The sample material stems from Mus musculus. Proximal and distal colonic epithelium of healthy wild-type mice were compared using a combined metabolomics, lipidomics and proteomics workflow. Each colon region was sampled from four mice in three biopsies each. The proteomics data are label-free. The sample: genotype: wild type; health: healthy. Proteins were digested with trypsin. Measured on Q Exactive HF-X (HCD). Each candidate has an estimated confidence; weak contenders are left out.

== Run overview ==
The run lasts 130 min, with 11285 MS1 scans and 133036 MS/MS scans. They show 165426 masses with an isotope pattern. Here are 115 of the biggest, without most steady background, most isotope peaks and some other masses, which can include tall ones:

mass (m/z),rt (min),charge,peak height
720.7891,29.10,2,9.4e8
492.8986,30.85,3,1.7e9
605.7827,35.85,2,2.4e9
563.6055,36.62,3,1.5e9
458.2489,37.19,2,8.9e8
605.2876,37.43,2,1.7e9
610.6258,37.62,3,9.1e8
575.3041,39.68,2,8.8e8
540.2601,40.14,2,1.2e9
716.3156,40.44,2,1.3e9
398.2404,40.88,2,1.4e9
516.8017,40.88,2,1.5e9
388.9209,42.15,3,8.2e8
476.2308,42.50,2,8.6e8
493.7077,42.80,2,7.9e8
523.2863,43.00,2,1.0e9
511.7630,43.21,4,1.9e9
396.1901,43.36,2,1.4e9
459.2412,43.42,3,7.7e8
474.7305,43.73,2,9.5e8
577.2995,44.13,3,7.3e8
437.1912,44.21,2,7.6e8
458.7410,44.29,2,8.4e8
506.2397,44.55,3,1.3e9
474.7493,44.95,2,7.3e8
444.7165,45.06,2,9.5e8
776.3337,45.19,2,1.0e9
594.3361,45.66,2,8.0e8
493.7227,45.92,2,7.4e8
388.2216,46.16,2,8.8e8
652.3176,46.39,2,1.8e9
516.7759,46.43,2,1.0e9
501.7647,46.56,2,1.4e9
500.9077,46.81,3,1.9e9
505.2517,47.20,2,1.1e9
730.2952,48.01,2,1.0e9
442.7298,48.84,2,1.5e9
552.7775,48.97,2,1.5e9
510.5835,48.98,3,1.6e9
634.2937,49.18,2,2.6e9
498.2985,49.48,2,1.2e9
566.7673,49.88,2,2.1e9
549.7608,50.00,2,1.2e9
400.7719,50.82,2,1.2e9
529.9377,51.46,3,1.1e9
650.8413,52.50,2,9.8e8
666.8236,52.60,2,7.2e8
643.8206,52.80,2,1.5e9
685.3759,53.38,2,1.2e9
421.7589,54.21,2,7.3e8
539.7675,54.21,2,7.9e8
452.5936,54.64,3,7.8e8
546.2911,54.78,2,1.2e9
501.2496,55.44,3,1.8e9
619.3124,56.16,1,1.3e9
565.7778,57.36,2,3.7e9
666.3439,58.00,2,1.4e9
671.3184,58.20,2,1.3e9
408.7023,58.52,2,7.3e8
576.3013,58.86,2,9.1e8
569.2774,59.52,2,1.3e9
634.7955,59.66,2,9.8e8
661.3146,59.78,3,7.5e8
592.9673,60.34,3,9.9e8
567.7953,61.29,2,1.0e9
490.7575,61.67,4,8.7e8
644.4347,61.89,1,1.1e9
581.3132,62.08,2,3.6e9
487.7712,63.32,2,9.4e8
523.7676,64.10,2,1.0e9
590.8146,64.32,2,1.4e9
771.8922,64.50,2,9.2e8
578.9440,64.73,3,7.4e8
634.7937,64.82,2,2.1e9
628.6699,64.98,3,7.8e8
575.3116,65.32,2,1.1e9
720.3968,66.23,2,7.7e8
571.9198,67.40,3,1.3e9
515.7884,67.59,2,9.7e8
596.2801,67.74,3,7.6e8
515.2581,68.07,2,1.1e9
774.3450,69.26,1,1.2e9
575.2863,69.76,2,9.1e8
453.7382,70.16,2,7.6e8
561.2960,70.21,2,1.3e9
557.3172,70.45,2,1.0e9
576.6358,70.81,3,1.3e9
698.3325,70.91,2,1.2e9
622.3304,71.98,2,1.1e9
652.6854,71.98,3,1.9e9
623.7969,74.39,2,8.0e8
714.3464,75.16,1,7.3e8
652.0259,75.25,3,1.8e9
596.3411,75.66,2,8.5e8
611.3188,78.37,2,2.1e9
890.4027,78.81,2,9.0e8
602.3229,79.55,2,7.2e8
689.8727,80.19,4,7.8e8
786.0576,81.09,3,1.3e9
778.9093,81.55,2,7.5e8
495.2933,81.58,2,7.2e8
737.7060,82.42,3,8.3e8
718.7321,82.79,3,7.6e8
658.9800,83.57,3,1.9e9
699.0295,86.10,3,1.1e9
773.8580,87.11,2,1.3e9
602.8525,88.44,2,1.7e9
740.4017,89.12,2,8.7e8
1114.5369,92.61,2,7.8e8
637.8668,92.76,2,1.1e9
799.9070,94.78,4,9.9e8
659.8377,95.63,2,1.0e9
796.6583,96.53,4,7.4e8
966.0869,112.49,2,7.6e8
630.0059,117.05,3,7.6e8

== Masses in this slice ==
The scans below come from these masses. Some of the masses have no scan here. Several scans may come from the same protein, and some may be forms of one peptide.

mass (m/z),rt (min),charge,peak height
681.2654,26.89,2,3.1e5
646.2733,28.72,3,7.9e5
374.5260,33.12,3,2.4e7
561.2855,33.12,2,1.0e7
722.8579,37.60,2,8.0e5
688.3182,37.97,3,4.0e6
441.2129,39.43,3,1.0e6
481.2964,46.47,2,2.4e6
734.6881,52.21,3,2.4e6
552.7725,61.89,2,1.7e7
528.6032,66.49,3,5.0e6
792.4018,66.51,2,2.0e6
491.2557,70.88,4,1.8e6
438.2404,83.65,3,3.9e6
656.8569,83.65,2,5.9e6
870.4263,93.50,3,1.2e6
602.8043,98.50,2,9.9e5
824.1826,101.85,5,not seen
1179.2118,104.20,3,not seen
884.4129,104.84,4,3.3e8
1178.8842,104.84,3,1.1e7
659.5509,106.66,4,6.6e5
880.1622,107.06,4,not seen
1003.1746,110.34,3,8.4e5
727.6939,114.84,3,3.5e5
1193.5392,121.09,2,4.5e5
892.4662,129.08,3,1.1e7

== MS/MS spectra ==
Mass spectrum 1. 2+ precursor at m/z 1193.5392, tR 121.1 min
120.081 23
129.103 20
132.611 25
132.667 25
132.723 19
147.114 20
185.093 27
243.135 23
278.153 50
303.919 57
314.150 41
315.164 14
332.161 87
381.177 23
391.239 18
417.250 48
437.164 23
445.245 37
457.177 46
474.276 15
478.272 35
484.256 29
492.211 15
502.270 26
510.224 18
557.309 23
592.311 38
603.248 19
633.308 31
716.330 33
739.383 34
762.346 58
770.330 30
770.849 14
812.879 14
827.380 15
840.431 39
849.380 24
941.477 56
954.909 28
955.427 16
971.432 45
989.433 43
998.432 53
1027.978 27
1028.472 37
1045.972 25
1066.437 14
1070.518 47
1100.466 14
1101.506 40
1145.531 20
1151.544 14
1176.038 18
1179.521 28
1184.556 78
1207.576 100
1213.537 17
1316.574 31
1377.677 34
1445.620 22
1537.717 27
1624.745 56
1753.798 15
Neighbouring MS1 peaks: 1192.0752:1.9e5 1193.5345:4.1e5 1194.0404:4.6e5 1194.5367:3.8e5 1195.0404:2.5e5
Rank 1: PSFLGMESC[Carbamidomethyl]GIHETTFNSIMK - probable, 90%
Interpreted peaks:
120.081 → immonium F
129.103 → y1-H2O
147.114 → y1
185.093 → b2
278.153 → y2
314.150 → b3-H2O
332.161 → b3
391.239 → y3
417.250 → a4
445.245 → b4
478.272 → y4
484.256 → b5-H2O
502.270 → b5
592.311 → y5
633.308 → b6
739.383 → y6
762.346 → b7
812.879 → y14^2+
840.431 → y7
849.380 → b8
941.477 → y8
954.909 → b17^2+
971.432 → y17^2+
989.433 → b18-H2O^2+
998.432 → b18^2+
1027.978 → y18^2+
1028.472 → y18^2+ isotope
1045.972 → b19-H2O^2+
1066.437 → b10
1070.518 → y9
1101.506 → y19^2+
1179.521 → b11
1184.556 → p-H2O^2+
1207.576 → y10
1316.574 → b12
1377.677 → y12
1445.620 → b13
1537.717 → y13
1624.745 → y14
1753.798 → y15

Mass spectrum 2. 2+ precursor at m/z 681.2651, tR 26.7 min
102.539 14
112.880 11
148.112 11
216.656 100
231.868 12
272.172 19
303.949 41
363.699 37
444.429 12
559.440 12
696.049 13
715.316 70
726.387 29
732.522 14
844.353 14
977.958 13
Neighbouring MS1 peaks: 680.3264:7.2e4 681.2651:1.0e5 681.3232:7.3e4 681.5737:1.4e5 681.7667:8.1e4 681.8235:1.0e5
Rank 1: DNC[Carbamidomethyl]QEPC[Carbamidomethyl]GEPR - probable, 90%
Interpreted peaks:
272.172 → y2
715.316 → y6
844.353 → y7

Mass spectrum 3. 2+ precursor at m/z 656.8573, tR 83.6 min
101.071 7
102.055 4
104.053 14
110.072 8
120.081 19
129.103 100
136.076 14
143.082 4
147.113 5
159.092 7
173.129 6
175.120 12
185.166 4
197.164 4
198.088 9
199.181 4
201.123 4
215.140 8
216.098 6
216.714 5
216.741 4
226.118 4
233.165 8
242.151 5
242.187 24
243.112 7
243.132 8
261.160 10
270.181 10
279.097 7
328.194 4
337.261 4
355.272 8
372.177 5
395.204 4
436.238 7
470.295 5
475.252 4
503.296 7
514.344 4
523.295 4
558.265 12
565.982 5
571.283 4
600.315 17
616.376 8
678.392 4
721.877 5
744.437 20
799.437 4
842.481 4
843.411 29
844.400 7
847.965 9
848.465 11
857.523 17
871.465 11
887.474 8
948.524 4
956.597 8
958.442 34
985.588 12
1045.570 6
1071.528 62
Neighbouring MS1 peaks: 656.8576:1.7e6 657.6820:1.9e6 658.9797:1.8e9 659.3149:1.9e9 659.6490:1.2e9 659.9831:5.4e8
Rank 1: LKLDWVYGYR - confident, 99%
Interpreted peaks:
136.076 → immonium Y
159.092 → immonium W
175.120 → y1
242.187 → b2
337.261 → b3-H2O
355.272 → b3
395.204 → y3
470.295 → b4
558.265 → y4
600.315 → y9^2+
843.411 → y6
958.442 → y7
1071.528 → y8
Probably mixed in: GSALQLQLSQLR (2+, m/z 657.38): b3 216.098, y4 503.296, y5 616.376, y6 744.437, y7 857.523

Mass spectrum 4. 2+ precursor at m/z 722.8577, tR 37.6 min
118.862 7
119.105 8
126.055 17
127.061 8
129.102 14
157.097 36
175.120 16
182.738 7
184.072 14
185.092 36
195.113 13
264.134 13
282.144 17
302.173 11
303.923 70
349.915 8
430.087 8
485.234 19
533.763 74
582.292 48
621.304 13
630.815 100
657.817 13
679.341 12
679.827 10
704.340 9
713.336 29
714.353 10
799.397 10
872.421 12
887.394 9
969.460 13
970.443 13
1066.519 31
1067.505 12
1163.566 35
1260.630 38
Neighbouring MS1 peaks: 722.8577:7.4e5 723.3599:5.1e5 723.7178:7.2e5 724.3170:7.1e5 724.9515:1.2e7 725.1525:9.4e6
Rank 1: SPPPPPPEPTSEGR - confident, 99%
Interpreted peaks:
157.097 → a2
175.120 → y1
185.092 → b2
195.113 → int(PP)
264.134 → b3-H2O
282.144 → b3
485.234 → y9^2+
533.763 → y10^2+
582.292 → y11^2+
630.815 → y12^2+
679.341 → y13^2+
714.353 → p-NH3^2+
799.397 → b8
872.421 → y8
969.460 → y9
1066.519 → y10
1163.566 → y11
1260.630 → y12

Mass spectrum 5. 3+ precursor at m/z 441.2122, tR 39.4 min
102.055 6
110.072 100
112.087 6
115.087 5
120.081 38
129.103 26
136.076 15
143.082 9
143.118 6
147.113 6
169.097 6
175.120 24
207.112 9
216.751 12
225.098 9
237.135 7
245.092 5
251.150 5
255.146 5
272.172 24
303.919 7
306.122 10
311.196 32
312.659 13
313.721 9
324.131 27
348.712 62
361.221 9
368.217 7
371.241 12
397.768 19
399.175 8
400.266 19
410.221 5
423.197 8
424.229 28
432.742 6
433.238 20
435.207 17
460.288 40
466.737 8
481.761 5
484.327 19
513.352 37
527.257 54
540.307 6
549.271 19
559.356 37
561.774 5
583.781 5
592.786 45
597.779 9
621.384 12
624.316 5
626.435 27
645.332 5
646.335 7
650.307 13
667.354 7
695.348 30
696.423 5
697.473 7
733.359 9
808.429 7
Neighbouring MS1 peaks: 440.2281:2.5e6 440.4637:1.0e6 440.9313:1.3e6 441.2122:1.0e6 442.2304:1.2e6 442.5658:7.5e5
Rank 1: HSSFGRPAFC[Carbamidomethyl]R - probable, 90%
Interpreted peaks:
110.072 → immonium H
112.087 → immonium R-NH3
120.081 → immonium F
175.120 → y1
225.098 → b2
435.207 → p-H2O^3+
549.271 → y9^2+
583.781 → y10-H2O^2+
592.786 → y10^2+
650.307 → y5
Probably mixed in: RPGTDPALLKPR (3+, m/z 440.93): y2 272.172, y3 400.266, y4 513.352, b5 527.257, y5 626.435, b7 695.348, y6 697.473, b8 808.429

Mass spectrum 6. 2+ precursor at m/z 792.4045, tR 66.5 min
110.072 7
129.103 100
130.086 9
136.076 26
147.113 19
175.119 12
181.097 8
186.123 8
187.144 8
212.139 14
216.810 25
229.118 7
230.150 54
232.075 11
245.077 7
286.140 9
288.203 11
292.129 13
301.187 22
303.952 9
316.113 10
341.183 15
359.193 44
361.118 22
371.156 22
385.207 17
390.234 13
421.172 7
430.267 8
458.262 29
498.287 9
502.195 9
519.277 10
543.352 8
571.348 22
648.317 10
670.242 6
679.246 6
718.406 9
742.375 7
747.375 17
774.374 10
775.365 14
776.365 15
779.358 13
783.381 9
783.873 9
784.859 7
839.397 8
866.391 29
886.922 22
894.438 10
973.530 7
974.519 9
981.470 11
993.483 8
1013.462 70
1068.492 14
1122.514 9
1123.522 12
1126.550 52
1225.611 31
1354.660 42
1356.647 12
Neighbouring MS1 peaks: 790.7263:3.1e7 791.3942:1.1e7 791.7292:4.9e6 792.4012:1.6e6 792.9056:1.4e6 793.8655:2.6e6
Rank 1: TKEVIFSMEEGSVK - confident, 99%
Interpreted peaks:
129.103 → y1-H2O
130.086 → y1-NH3
147.113 → y1
212.139 → b2-H2O
229.118 → int(EV)
230.150 → b2
316.113 → int(EEG)
341.183 → b3-H2O
359.193 → b3
390.234 → y4
430.267 → a4
458.262 → b4
519.277 → y5
543.352 → a5
571.348 → b5
648.317 → y6
718.406 → b6
779.358 → y7
866.391 → y8
1013.462 → y9
1126.550 → y10
1225.611 → y11
1354.660 → y12

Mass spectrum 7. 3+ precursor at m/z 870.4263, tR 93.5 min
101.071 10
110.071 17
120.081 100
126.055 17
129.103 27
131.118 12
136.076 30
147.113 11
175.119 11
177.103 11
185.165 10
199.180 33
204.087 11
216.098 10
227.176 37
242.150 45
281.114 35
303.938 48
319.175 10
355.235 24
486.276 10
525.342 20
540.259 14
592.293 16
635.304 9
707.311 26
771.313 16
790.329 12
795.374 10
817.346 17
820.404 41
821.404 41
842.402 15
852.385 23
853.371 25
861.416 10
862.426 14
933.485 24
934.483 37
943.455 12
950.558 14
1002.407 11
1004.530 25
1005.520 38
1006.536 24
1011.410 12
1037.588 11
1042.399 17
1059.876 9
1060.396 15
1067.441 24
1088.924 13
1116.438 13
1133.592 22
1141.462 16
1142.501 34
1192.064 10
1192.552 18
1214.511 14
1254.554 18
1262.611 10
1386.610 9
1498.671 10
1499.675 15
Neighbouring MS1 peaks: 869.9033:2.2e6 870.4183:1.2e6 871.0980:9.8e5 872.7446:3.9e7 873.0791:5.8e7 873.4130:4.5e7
Rank 1: LLVSADDFGKVHLFSYPC[Carbamidomethyl]C[Carbamidomethyl]QPR - probable, 90%
Interpreted peaks:
101.071 → immonium Q
110.071 → immonium H
120.081 → immonium F
136.076 → immonium Y
175.119 → y1
199.180 → a2
227.176 → b2
817.346 → y6
1067.441 → y8
1192.064 → y20^2+
1214.511 → y9
Probably mixed in: GFGTDEQAIIDC[Carbamidomethyl]LGSR (2+, m/z 869.91): y3 319.175, y6 707.311, y7 820.404, y8 933.485

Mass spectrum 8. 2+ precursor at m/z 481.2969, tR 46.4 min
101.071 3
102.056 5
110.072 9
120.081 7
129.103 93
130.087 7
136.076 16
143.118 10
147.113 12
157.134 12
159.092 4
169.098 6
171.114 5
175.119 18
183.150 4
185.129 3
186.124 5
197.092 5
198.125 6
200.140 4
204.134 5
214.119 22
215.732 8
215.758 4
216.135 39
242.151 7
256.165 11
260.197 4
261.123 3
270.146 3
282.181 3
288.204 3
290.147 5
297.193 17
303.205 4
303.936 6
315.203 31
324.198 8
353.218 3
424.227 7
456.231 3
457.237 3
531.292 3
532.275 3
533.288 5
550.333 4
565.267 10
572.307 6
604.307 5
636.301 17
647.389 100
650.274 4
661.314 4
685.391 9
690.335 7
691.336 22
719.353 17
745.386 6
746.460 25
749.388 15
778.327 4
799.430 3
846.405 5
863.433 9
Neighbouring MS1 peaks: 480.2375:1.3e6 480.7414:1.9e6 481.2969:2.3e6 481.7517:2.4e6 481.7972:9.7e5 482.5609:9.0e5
Rank 1: SKVPYIVR - probable, 95%
Interpreted peaks:
136.076 → immonium Y
175.119 → y1
198.125 → b2-H2O
216.135 → b2
297.193 → b3-H2O
315.203 → b3
324.198 → y5^2+
550.333 → y4
647.389 → y5
746.460 → y6

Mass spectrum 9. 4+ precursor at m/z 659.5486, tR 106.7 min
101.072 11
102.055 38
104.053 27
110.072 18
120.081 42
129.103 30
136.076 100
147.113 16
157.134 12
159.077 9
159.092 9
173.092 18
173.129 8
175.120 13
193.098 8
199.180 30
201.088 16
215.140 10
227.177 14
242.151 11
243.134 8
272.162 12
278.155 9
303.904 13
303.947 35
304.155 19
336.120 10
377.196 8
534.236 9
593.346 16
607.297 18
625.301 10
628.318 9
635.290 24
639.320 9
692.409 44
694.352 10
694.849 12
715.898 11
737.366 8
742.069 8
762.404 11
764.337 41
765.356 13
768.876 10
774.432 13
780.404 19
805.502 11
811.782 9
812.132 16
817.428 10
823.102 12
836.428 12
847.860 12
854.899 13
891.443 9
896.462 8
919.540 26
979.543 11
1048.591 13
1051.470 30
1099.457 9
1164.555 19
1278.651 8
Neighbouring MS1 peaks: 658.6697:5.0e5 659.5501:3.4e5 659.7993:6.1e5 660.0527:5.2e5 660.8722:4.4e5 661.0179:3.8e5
Rank 1: MVHN[Ammonia-loss]GIEYGDMQLIC[Carbamidomethyl]EAYHLMK - likely, 70%
Interpreted peaks:
101.072 → immonium Q
102.055 → immonium E
104.053 → immonium M
110.072 → immonium H
129.103 → y1-H2O
136.076 → immonium Y
147.113 → y1
278.155 → y2
336.120 → int(YGD)
635.290 → b6
639.320 → y10^2+
694.352 → y11-H2O^2+
694.849 → y11-NH3^2+
762.404 → y6
764.337 → b7
768.876 → y12^2+
854.899 → y14^2+
891.443 → y7
1051.470 → y8
1099.457 → b10
1164.555 → y9

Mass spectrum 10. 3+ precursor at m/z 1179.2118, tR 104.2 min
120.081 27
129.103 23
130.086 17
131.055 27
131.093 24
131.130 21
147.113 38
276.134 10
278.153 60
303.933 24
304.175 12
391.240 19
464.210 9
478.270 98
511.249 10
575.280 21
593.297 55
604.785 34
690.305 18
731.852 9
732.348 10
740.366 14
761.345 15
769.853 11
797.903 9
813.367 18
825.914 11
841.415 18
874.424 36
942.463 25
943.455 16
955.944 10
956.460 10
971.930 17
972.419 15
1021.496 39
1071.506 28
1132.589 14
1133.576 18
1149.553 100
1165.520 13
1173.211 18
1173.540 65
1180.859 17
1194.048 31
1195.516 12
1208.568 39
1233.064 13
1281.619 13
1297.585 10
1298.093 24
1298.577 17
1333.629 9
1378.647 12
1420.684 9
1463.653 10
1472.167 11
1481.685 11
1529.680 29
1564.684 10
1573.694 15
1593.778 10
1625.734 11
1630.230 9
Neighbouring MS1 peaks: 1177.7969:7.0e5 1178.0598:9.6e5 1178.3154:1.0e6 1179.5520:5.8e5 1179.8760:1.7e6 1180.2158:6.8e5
Relative to scan 1, this peptide measures about 1149.55 Da heavier. The peaks in common include scan 1's y1, y2, y3 and y4. Shifted by that mass, divided by the ion's charge: that scan's b17^2+ to 1529.680 (b26^2+ here).
Rank 1: FRC[Carbamidomethyl]PEALFQPSFLGMESC[Carbamidomethyl]GIHETTFN[Deamidated]SIMK - confident, 99%
Interpreted peaks:
120.081 → immonium F
129.103 → y1-H2O
130.086 → y1-NH3
147.113 → y1
276.134 → int(FQ)
278.153 → y2
304.175 → b2
391.240 → y3
464.210 → b3
478.270 → y4
511.249 → b8^2+
575.280 → b9^2+
593.297 → y5
604.785 → y10^2+
690.305 → b5
731.852 → b12-H2O^2+
732.348 → b12-NH3^2+
740.366 → y6
761.345 → b6
769.853 → y13^2+
813.367 → y14^2+
825.914 → b14^2+
841.415 → y7
874.424 → b7
942.463 → y8
955.944 → b16^2+
971.930 → y17^2+
1021.496 → b8
1071.506 → y9
1149.553 → b9
1173.211 → p-H2O^3+
1173.540 → p-NH3^3+
1194.048 → y21^2+
1208.568 → y10
1233.064 → b21^2+
1297.585 → b22^2+
1298.093 → b22^2+ isotope
1333.629 → b11
1472.167 → b25^2+
1529.680 → b26^2+
1564.684 → b27-NH3^2+
1593.778 → b13
1625.734 → y14

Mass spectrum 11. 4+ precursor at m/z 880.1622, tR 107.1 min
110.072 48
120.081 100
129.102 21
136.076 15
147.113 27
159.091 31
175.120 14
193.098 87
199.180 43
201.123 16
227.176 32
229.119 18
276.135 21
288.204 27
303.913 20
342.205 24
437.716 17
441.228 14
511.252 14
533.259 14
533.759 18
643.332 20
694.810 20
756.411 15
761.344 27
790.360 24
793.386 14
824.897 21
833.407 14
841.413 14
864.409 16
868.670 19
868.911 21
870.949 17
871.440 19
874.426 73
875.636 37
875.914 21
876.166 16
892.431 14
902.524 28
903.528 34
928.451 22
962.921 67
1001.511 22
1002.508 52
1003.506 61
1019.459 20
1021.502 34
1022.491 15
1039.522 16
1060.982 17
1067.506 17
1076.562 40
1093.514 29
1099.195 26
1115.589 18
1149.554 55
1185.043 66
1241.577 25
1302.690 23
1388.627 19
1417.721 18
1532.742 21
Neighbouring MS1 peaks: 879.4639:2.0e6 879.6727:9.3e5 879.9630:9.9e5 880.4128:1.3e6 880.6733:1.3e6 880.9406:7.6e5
Rank 1: FRC[Carbamidomethyl]PEALFQPSFLGMESC[Carbamidomethyl]GIHETTFN[Ammonia-loss]SIMK - unlikely, 30%
Interpreted peaks:
110.072 → immonium H
120.081 → immonium F
129.102 → y1-H2O
147.113 → y1
437.716 → b7^2+
511.252 → b8^2+
761.344 → b6
790.360 → y21^3+
874.426 → b7
962.921 → y17^2+
1019.459 → y18^2+
1021.502 → b8
1149.554 → b9
1185.043 → y21^2+

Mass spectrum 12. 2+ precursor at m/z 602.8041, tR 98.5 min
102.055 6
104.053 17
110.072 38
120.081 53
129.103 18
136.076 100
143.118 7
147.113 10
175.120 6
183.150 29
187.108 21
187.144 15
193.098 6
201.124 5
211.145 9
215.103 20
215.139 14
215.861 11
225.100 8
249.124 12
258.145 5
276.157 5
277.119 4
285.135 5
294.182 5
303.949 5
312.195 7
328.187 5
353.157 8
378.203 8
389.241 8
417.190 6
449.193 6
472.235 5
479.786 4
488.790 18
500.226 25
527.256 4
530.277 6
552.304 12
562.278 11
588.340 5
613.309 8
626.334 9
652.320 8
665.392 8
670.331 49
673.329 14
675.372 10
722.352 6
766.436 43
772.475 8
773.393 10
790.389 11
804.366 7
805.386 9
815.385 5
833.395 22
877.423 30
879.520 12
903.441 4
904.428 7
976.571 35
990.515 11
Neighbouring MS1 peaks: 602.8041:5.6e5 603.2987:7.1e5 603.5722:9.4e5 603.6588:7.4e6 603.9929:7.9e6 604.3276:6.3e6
Rank 1: DVISDLLC[Carbamidomethyl]NR - probable, 90%
Interpreted peaks:
175.120 → y1
187.108 → a2
215.103 → b2
328.187 → b3
449.193 → y3
562.278 → y4
790.389 → y6
877.423 → y7
990.515 → y8
Probably mixed in: HSQFIGYPITLYLEK (3+, m/z 603.66): y1 147.113, b2 225.100, y2 276.157, b3 353.157, y3 389.241, b4 500.226, y4 552.304, b5 613.309, y5 665.392, b6 670.331, y6 766.436, b7 833.395, y7 879.520, y8 976.571

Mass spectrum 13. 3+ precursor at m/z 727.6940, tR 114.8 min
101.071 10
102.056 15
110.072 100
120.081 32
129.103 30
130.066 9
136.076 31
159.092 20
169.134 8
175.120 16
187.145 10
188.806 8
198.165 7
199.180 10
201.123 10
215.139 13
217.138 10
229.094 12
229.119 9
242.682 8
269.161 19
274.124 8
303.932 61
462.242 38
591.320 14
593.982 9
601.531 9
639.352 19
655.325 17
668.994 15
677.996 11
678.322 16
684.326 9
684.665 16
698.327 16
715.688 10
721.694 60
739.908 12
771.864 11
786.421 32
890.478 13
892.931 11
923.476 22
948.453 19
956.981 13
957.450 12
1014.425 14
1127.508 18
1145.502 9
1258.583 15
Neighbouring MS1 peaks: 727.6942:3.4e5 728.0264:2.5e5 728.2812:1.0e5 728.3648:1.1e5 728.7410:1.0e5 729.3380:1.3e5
Rank 1: ESGEHYEVTLLHFLQEHL - probable, 90%
Interpreted peaks:
101.071 → immonium Q
102.056 → a1
110.072 → immonium H
120.081 → immonium F
136.076 → immonium Y
187.145 → int(TL-CO)
201.123 → int(VT)
215.139 → int(TL)
229.119 → int(EV)
269.161 → y2
462.242 → y7^2+
639.352 → y5
698.327 → b12^2+
721.694 → p-H2O^3+
739.908 → y12^2+
771.864 → b13^2+
786.421 → y6
923.476 → y7
948.453 → b16-NH3^2+
1014.425 → b9-H2O
1127.508 → b10-H2O
1145.502 → b10
1258.583 → b11

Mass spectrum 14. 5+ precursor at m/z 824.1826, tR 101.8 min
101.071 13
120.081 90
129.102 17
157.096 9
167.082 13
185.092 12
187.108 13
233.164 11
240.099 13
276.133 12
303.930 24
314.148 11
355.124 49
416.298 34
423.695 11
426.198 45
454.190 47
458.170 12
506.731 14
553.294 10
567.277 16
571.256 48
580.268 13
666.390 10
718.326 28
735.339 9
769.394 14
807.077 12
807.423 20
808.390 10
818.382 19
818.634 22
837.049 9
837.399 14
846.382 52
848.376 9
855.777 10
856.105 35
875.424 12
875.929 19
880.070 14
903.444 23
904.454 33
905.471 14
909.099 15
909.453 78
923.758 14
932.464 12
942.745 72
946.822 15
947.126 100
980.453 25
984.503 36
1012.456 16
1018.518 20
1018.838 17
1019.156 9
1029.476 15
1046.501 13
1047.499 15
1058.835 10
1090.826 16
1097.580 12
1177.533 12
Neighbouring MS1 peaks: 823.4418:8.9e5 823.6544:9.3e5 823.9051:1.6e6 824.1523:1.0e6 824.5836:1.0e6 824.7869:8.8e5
Rank 1: unidentified

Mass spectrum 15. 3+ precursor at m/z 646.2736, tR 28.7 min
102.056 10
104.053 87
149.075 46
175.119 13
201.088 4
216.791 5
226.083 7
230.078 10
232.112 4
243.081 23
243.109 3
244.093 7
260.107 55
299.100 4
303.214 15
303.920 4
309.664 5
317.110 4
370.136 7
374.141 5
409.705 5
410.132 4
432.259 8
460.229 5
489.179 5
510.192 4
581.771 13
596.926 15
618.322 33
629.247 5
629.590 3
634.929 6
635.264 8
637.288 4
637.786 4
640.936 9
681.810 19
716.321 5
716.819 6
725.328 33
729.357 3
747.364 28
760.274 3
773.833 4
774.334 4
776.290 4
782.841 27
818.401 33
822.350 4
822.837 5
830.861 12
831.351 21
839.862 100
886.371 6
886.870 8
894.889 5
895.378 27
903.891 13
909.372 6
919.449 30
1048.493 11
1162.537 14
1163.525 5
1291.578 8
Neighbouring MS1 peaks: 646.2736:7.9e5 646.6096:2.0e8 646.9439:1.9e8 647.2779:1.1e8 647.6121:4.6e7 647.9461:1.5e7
Rank 1: EANQGTEDTKAEDDEER - possible, 60%
Interpreted peaks:
102.056 → a1
175.119 → y1
201.088 → b2
637.786 → b12^2+
895.378 → y16-H2O^2+
Probably mixed in: MQNDSAENETAEGEEKR (3+, m/z 646.61): b2 260.107, y2 303.214, y3 432.259, b4 489.179, y5 618.322, y6 747.364, b7 776.290, y7 818.401, y8 919.449, y9 1048.493, y10 1162.537, y11 1291.578

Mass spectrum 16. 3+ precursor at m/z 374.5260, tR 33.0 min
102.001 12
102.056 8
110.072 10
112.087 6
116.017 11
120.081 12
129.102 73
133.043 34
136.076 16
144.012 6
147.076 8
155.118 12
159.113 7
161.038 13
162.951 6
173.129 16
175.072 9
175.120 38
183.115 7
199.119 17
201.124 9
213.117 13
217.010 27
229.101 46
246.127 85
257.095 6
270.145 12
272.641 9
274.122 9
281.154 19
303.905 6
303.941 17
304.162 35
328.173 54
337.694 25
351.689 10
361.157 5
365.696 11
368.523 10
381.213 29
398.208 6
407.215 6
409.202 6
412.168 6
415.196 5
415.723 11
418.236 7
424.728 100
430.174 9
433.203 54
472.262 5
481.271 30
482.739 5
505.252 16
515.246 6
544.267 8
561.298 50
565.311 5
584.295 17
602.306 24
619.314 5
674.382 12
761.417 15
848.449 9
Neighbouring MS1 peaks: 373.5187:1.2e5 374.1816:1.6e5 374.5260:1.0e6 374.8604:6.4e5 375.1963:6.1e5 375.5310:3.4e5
Rank 1: C[Carbamidomethyl]LSSLKEER - confident, 99%
Interpreted peaks:
102.056 → immonium E
112.087 → immonium R-NH3
133.043 → a1
147.076 → int(SS-CO)
173.129 → int(LS-CO)
175.072 → int(SS)
175.120 → y1
183.115 → int(LS-H2O)
201.124 → int(LS)
246.127 → a2
272.641 → y4-NH3^2+
274.122 → b2
281.154 → y4^2+
304.162 → y2
337.694 → y5^2+
361.157 → b3
368.523 → p-H2O^3+
381.213 → y6^2+
415.196 → y3-H2O
415.723 → y7-H2O^2+
424.728 → y7^2+
430.174 → b4-H2O
433.203 → y3
472.262 → y8-H2O^2+
481.271 → y8^2+
544.267 → y4-NH3
561.298 → y4
674.382 → y5
761.417 → y6
848.449 → y7

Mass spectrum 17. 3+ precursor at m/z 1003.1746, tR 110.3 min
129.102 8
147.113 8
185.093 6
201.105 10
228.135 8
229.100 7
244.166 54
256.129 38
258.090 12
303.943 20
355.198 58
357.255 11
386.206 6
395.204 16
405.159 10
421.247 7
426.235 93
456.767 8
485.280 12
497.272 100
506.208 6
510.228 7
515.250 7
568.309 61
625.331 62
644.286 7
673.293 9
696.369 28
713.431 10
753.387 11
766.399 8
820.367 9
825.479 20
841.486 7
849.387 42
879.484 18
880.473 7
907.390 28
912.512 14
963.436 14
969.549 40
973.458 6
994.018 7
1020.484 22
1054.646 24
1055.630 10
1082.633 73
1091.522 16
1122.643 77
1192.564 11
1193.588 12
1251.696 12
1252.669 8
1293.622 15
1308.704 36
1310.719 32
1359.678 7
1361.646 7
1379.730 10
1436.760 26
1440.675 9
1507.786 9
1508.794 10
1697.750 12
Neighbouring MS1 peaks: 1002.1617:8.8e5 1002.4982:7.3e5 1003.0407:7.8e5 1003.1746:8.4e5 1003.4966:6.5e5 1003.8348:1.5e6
Rank 1: RVISTGVQAGIPMPC[Carbamidomethyl]FTTALSFYDGYR - probable, 90%
Interpreted peaks:
386.206 → int(TGVQ)
395.204 → y3
405.159 → int(PC[Carbamidomethyl]F)
421.247 → b8^2+
456.767 → b9^2+
485.280 → b10^2+
506.208 → int(PC[Carbamidomethyl]FT)
510.228 → y4
673.293 → y5
713.431 → b7
820.367 → y6
841.486 → b8
849.387 → y14^2+
907.390 → y7
912.512 → b9
963.436 → y16^2+
969.549 → b10
1020.484 → y8
1082.633 → b11
1091.522 → y9
1192.564 → y10
1293.622 → y11
1310.719 → b13
1440.675 → y12
1697.750 → y14

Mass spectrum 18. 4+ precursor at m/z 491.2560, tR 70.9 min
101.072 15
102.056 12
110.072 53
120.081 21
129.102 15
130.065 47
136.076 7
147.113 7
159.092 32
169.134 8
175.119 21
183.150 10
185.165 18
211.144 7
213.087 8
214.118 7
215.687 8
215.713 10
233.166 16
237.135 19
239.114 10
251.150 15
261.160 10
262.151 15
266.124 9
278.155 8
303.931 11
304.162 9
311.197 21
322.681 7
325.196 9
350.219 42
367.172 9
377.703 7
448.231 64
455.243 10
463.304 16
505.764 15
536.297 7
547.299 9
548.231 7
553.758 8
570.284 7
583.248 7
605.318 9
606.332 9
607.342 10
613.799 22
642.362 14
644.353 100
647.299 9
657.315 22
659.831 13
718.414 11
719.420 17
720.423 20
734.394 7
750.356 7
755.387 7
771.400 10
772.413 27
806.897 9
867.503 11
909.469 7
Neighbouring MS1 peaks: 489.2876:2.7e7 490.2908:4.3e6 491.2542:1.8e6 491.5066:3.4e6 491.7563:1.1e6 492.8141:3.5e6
Rank 1: LVHLWSSETHQPVWSR - confident, 99%
Interpreted peaks:
101.072 → immonium Q
102.056 → immonium E
110.072 → immonium H
159.092 → immonium W
175.119 → y1
185.165 → a2
237.135 → int(VH)
239.114 → int(TH)
251.150 → int(HL)
262.151 → y2
266.124 → int(HQ)
322.681 → y5^2+
325.196 → b5^2+
350.219 → b3
367.172 → int(THQ)
377.703 → y6-H2O^2+
448.231 → y3
455.243 → y7^2+
463.304 → b4
505.764 → y8^2+
536.297 → int(VHLW)
547.299 → y4
570.284 → y9^2+
613.799 → y10^2+
644.353 → y5
657.315 → y11^2+
659.831 → b11^2+
750.356 → y12^2+
755.387 → y6-NH3
772.413 → y6
806.897 → y13^2+
909.469 → y7

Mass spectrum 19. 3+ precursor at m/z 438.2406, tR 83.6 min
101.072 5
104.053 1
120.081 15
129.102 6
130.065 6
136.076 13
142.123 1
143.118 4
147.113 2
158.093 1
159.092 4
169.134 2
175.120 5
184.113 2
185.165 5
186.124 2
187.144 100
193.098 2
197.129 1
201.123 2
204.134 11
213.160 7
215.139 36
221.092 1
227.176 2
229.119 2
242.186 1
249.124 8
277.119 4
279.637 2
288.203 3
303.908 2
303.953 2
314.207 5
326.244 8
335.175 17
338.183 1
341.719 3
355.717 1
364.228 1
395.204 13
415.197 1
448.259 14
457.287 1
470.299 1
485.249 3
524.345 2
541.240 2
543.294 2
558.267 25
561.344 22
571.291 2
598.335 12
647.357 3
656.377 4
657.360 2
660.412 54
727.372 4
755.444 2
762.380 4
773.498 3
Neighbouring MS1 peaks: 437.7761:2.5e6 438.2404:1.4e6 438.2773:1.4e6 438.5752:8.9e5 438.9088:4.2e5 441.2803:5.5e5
Same neutral mass as scan 3, in a different charge state and at about the same time. Recurring here: scan 3's b2, b4, y1, y3 and y4.
Rank 1: LKLDWVYGYR - confident, 99%
Interpreted peaks:
136.076 → immonium Y
158.093 → y1-NH3
159.092 → immonium W
169.134 → b3-H2O^2+
175.120 → y1
242.186 → b2
279.637 → y4^2+
338.183 → y2
395.204 → y3
470.299 → b4
541.240 → y4-NH3
558.267 → y4
656.377 → b5
755.444 → b6
Probably mixed in: TLVLLMGK (2+, m/z 437.78): y1 147.113, y2 204.134, b2 215.139, b3 314.207, y3 335.175, y4 448.259, y5 561.344, y6 660.412, y7 773.498

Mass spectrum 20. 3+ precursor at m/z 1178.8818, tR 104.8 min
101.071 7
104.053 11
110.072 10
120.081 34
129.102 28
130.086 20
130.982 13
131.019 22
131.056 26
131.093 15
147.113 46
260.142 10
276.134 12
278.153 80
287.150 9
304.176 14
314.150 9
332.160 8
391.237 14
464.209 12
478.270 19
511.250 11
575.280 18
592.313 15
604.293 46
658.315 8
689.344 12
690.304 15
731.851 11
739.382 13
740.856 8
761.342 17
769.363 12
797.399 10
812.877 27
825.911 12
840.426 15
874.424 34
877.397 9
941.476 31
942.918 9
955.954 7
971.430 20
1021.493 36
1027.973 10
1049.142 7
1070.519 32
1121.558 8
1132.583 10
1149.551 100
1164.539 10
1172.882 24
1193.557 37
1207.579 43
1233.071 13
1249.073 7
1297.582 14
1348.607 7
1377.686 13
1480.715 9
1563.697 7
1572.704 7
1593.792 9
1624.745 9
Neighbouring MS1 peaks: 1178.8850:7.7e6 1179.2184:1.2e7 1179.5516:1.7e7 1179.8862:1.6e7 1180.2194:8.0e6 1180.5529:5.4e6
Against scan 10, this peptide measures about 0.99 Da lighter. The peaks in common include that scan's b14^2+, b16^2+, b21^2+, b22^2+, y1, y2, y3 and y4. Moved by the same mass: that scan's y5 to 592.313, y6 to 739.382, y7 to 840.426, y8 to 941.476, y9 to 1070.519.
Rank 1: FRC[Carbamidomethyl]PEALFQPSFLGMESC[Carbamidomethyl]GIHETTFNSIMK - confident, 99%
Interpreted peaks:
101.071 → immonium Q
104.053 → immonium M
110.072 → immonium H
120.081 → immonium F
129.102 → y1-H2O
130.086 → y1-NH3
147.113 → y1
260.142 → y2-H2O
276.134 → int(FQ)
278.153 → y2
287.150 → b2-NH3
304.176 → b2
314.150 → int(PSF-H2O)
332.160 → int(PSF)
391.237 → y3
464.209 → b3
478.270 → y4
511.250 → b8^2+
575.280 → b9^2+
592.313 → y5
604.293 → y10^2+
658.315 → b11-H2O^2+
689.344 → y12^2+
690.304 → b5
731.851 → b12-H2O^2+
739.382 → y6
740.856 → b12^2+
761.342 → b6
769.363 → y13^2+
797.399 → b13^2+
812.877 → y14^2+
825.911 → b14^2+
840.426 → y7
874.424 → b7
877.397 → y15^2+
941.476 → y8
942.918 → y16^2+
955.954 → b16^2+
971.430 → y17^2+
1021.493 → b8
1027.973 → y18^2+
1070.519 → y9
1121.558 → a9
1149.551 → b9
1164.539 → b20^2+
1172.882 → p-H2O^3+
1193.557 → y21^2+
1207.579 → y10
1233.071 → b21^2+
1249.073 → y22-NH3^2+
1297.582 → b22^2+
1377.686 → y12
1480.715 → b12
1563.697 → b27-H2O^2+
1572.704 → b27^2+
1593.792 → b13
1624.745 → y14

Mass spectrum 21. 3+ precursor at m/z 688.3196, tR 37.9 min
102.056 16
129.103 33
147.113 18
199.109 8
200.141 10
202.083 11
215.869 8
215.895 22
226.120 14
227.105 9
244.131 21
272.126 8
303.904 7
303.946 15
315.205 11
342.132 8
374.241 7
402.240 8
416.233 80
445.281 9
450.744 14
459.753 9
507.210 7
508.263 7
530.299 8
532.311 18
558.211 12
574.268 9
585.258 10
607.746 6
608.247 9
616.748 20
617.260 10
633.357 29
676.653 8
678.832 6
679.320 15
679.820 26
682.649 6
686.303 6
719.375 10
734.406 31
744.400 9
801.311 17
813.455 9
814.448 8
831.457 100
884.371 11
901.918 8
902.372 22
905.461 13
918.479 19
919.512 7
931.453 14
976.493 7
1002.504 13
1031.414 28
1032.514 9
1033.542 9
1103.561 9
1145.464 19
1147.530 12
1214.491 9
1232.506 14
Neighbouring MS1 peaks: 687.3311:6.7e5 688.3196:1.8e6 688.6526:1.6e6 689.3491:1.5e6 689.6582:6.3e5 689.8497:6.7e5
Rank 1: KDPEDTDTENSPTTSANLK - confident, 99%
Interpreted peaks:
102.056 → immonium E
129.103 → y1-H2O
147.113 → y1
199.109 → int(PT)
202.083 → int(NS)
226.120 → b2-H2O
227.105 → b2-NH3
244.131 → b2
342.132 → int(DPE)
374.241 → y3
416.233 → y8^2+
445.281 → y4
450.744 → y9-H2O^2+
459.753 → y9^2+
507.210 → b9-H2O^2+
508.263 → y10-NH3^2+
532.311 → y5
585.258 → b5
607.746 → b11-H2O^2+
608.247 → b11-NH3^2+
616.748 → b11^2+
633.357 → y6
682.649 → p-NH3^3+
686.303 → b6
734.406 → y7
801.311 → b7
813.455 → y8-H2O
831.457 → y8
884.371 → b8-H2O
902.372 → b8
918.479 → y9
1031.414 → b9
1032.514 → y10
1145.464 → b10
1214.491 → b11-H2O
1232.506 → b11

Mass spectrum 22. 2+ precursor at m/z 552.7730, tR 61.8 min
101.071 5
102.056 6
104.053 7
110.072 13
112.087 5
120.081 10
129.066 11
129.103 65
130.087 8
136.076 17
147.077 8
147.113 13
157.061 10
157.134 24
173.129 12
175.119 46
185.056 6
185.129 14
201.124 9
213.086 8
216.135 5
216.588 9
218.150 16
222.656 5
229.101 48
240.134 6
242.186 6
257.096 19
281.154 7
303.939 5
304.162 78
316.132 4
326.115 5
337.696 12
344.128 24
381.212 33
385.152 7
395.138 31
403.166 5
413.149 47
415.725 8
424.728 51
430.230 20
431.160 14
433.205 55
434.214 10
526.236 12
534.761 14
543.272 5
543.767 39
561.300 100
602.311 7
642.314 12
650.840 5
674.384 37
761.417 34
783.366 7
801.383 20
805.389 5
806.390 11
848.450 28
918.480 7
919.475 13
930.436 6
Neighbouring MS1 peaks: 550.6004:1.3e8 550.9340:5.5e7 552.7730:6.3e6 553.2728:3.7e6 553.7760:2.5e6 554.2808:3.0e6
Compared with scan 16, the neutral mass is about 17.02 Da lighter. Shared peaks include that scan's y4, y4^2+, y5, y5^2+, y6, y6^2+, y7 and y7^2+. Moved by the same mass: that scan's b2 to 257.096, b3 to 344.128.
Rank 1: C[Pyro-carbamidomethyl]LSSLKEER - likely, 75%
Interpreted peaks:
102.056 → immonium E
112.087 → immonium R-NH3
173.129 → int(LS-CO)
175.119 → y1
201.124 → int(LS)
229.101 → a2
242.186 → int(LK)
257.096 → b2
281.154 → y4^2+
304.162 → y2
316.132 → a3
326.115 → b3-H2O
337.696 → y5^2+
344.128 → b3
381.212 → y6^2+
403.166 → a4
413.149 → b4-H2O
415.725 → y7-H2O^2+
424.728 → y7^2+
431.160 → b4
433.205 → y3
526.236 → b5-H2O
543.767 → p-H2O^2+
561.300 → y4
674.384 → y5
761.417 → y6
783.366 → b7-H2O
801.383 → b7
848.450 → y7

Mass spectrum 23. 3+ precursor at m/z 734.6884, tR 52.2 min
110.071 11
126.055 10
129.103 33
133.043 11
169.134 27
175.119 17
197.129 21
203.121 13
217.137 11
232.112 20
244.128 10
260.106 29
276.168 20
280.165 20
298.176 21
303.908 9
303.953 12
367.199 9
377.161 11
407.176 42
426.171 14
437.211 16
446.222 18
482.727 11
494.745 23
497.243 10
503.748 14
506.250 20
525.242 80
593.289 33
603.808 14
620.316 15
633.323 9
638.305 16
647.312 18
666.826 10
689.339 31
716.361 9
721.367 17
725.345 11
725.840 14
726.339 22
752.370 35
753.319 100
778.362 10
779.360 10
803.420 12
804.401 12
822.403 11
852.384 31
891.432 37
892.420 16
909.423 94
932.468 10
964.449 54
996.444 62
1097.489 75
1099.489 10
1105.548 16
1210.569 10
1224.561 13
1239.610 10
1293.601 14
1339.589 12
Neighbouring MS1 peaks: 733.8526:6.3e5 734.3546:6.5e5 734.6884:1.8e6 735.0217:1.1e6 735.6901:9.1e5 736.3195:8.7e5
Rank 1: NSSHVPVTSPVTSGVC[Carbamidomethyl]STETR - confident, 99%
Interpreted peaks:
110.071 → immonium H
133.043 → immonium C(cam)
169.134 → int(VP-CO)
175.119 → y1
197.129 → int(VP)
232.112 → int(VC[Carbamidomethyl]-CO)
244.128 → int(SGV)
260.106 → int(VC[Carbamidomethyl])
276.168 → y2
280.165 → int(PVT-H2O)
298.176 → int(PVT)
377.161 → y6^2+
426.171 → b4
446.222 → b9-H2O^2+
494.745 → b10-H2O^2+
497.243 → a5
503.748 → b10^2+
506.250 → y4
525.242 → b5
593.289 → y5
603.808 → b12^2+
638.305 → y12-H2O^2+
647.312 → y12^2+
666.826 → b14-H2O^2+
716.361 → b15-H2O^2+
721.367 → b7
753.319 → y6
804.401 → b8-H2O
822.403 → b8
852.384 → y7
891.432 → b9-H2O
892.420 → b9-NH3
909.423 → y8
996.444 → y9
1097.489 → y10
1105.548 → b11
1293.601 → y12

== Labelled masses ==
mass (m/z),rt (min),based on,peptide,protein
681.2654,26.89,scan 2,DNC[Carbamidomethyl]QEPC[Carbamidomethyl]GEPR,Keratin-associated protein (Q9D6L6) (or a close relative)
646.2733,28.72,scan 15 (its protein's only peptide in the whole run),EANQGTEDTKAEDDEER (uncertain),"Klhl40, if the peptide is right (rests on one peptide)"
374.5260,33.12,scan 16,C[Carbamidomethyl]LSSLKEER,Pgd
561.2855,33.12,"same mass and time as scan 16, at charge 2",C[Carbamidomethyl]LSSLKEER,Pgd
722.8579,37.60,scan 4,SPPPPPPEPTSEGR,Bcas1
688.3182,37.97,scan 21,KDPEDTDTENSPTTSANLK,a variant or close relative of Bcas1
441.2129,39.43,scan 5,HSSFGRPAFC[Carbamidomethyl]R,Keratin-associated protein (Q9D6L6) (or a close relative)
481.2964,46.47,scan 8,SKVPYIVR,Abr (or a close relative)
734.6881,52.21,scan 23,NSSHVPVTSPVTSGVC[Carbamidomethyl]STETR,Keratin-associated protein (Q9D6L6) (or a close relative)
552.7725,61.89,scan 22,C[Pyro-carbamidomethyl]LSSLKEER (uncertain),"Pgd, if the peptide is right"
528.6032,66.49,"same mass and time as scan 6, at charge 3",TKEVIFSMEEGSVK,Eml2
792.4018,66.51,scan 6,TKEVIFSMEEGSVK,Eml2
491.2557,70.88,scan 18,LVHLWSSETHQPVWSR,Eml2
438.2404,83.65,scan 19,LKLDWVYGYR,Eml2
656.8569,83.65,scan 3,LKLDWVYGYR,Eml2
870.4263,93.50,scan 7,LLVSADDFGKVHLFSYPC[Carbamidomethyl]C[Carbamidomethyl]QPR,Eml2
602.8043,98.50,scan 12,DVISDLLC[Carbamidomethyl]NR,Pold1
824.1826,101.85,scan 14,unlabelled,-
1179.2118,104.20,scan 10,FRC[Carbamidomethyl]PEALFQPSFLGMESC[Carbamidomethyl]GIHETTFN[Deamidated]SIMK,Actg1 (or a close relative)
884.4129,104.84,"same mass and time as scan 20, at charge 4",FRC[Carbamidomethyl]PEALFQPSFLGMESC[Carbamidomethyl]GIHETTFNSIMK,Actg1 (or a close relative)
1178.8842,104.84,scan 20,FRC[Carbamidomethyl]PEALFQPSFLGMESC[Carbamidomethyl]GIHETTFNSIMK,Actg1 (or a close relative)
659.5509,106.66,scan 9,MVHN[Ammonia-loss]GIEYGDMQLIC[Carbamidomethyl]EAYHLMK (uncertain),"Pgd, if the peptide is right"
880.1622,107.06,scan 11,FRC[Carbamidomethyl]PEALFQPSFLGMESC[Carbamidomethyl]GIHETTFN[Ammonia-loss]SIMK (only a guess),"Actg1 (or a close relative), if the peptide is right"
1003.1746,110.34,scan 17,RVISTGVQAGIPMPC[Carbamidomethyl]FTTALSFYDGYR,Pgd
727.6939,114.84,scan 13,ESGEHYEVTLLHFLQEHL,Dpp9
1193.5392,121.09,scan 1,PSFLGMESC[Carbamidomethyl]GIHETTFNSIMK,Actg1 (or a close relative)
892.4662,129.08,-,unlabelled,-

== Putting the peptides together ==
- Scans 1, 10 and 20: 2 peptides of Actin, cytoplasmic 2 (Actg1, P63260). These scans cover residues 255-284 of its 375 residues. Each could also come from a close relative. Scan 11 may belong here too.
- Scans 2, 5 and 23: 3 peptides of Keratin-associated protein (2310079G19Rik, Q9D6L6). These scans cover residues 17-37, 56-66 and 106-116 of its 185 residues.
- Scans 3, 6, 7, 18 and 19: 4 peptides of Echinoderm microtubule-associated protein-like 2 (Eml2, Q7TNG5). These scans cover residues 9-22, 55-64, 400-415 and 587-608 of its 649 residues.
- Scans 4 and 21: 2 peptides of Breast carcinoma-amplified sequence 1 homolog (Bcas1, Q80YN3) or of its close relatives.
- Scans 16 and 17: 2 peptides of 6-phosphogluconate dehydrogenase, decarboxylating (Pgd, Q9DCD0). These scans cover residues 289-297 and 408-434 of its 483 residues. Scans 9 and 22 may belong here too.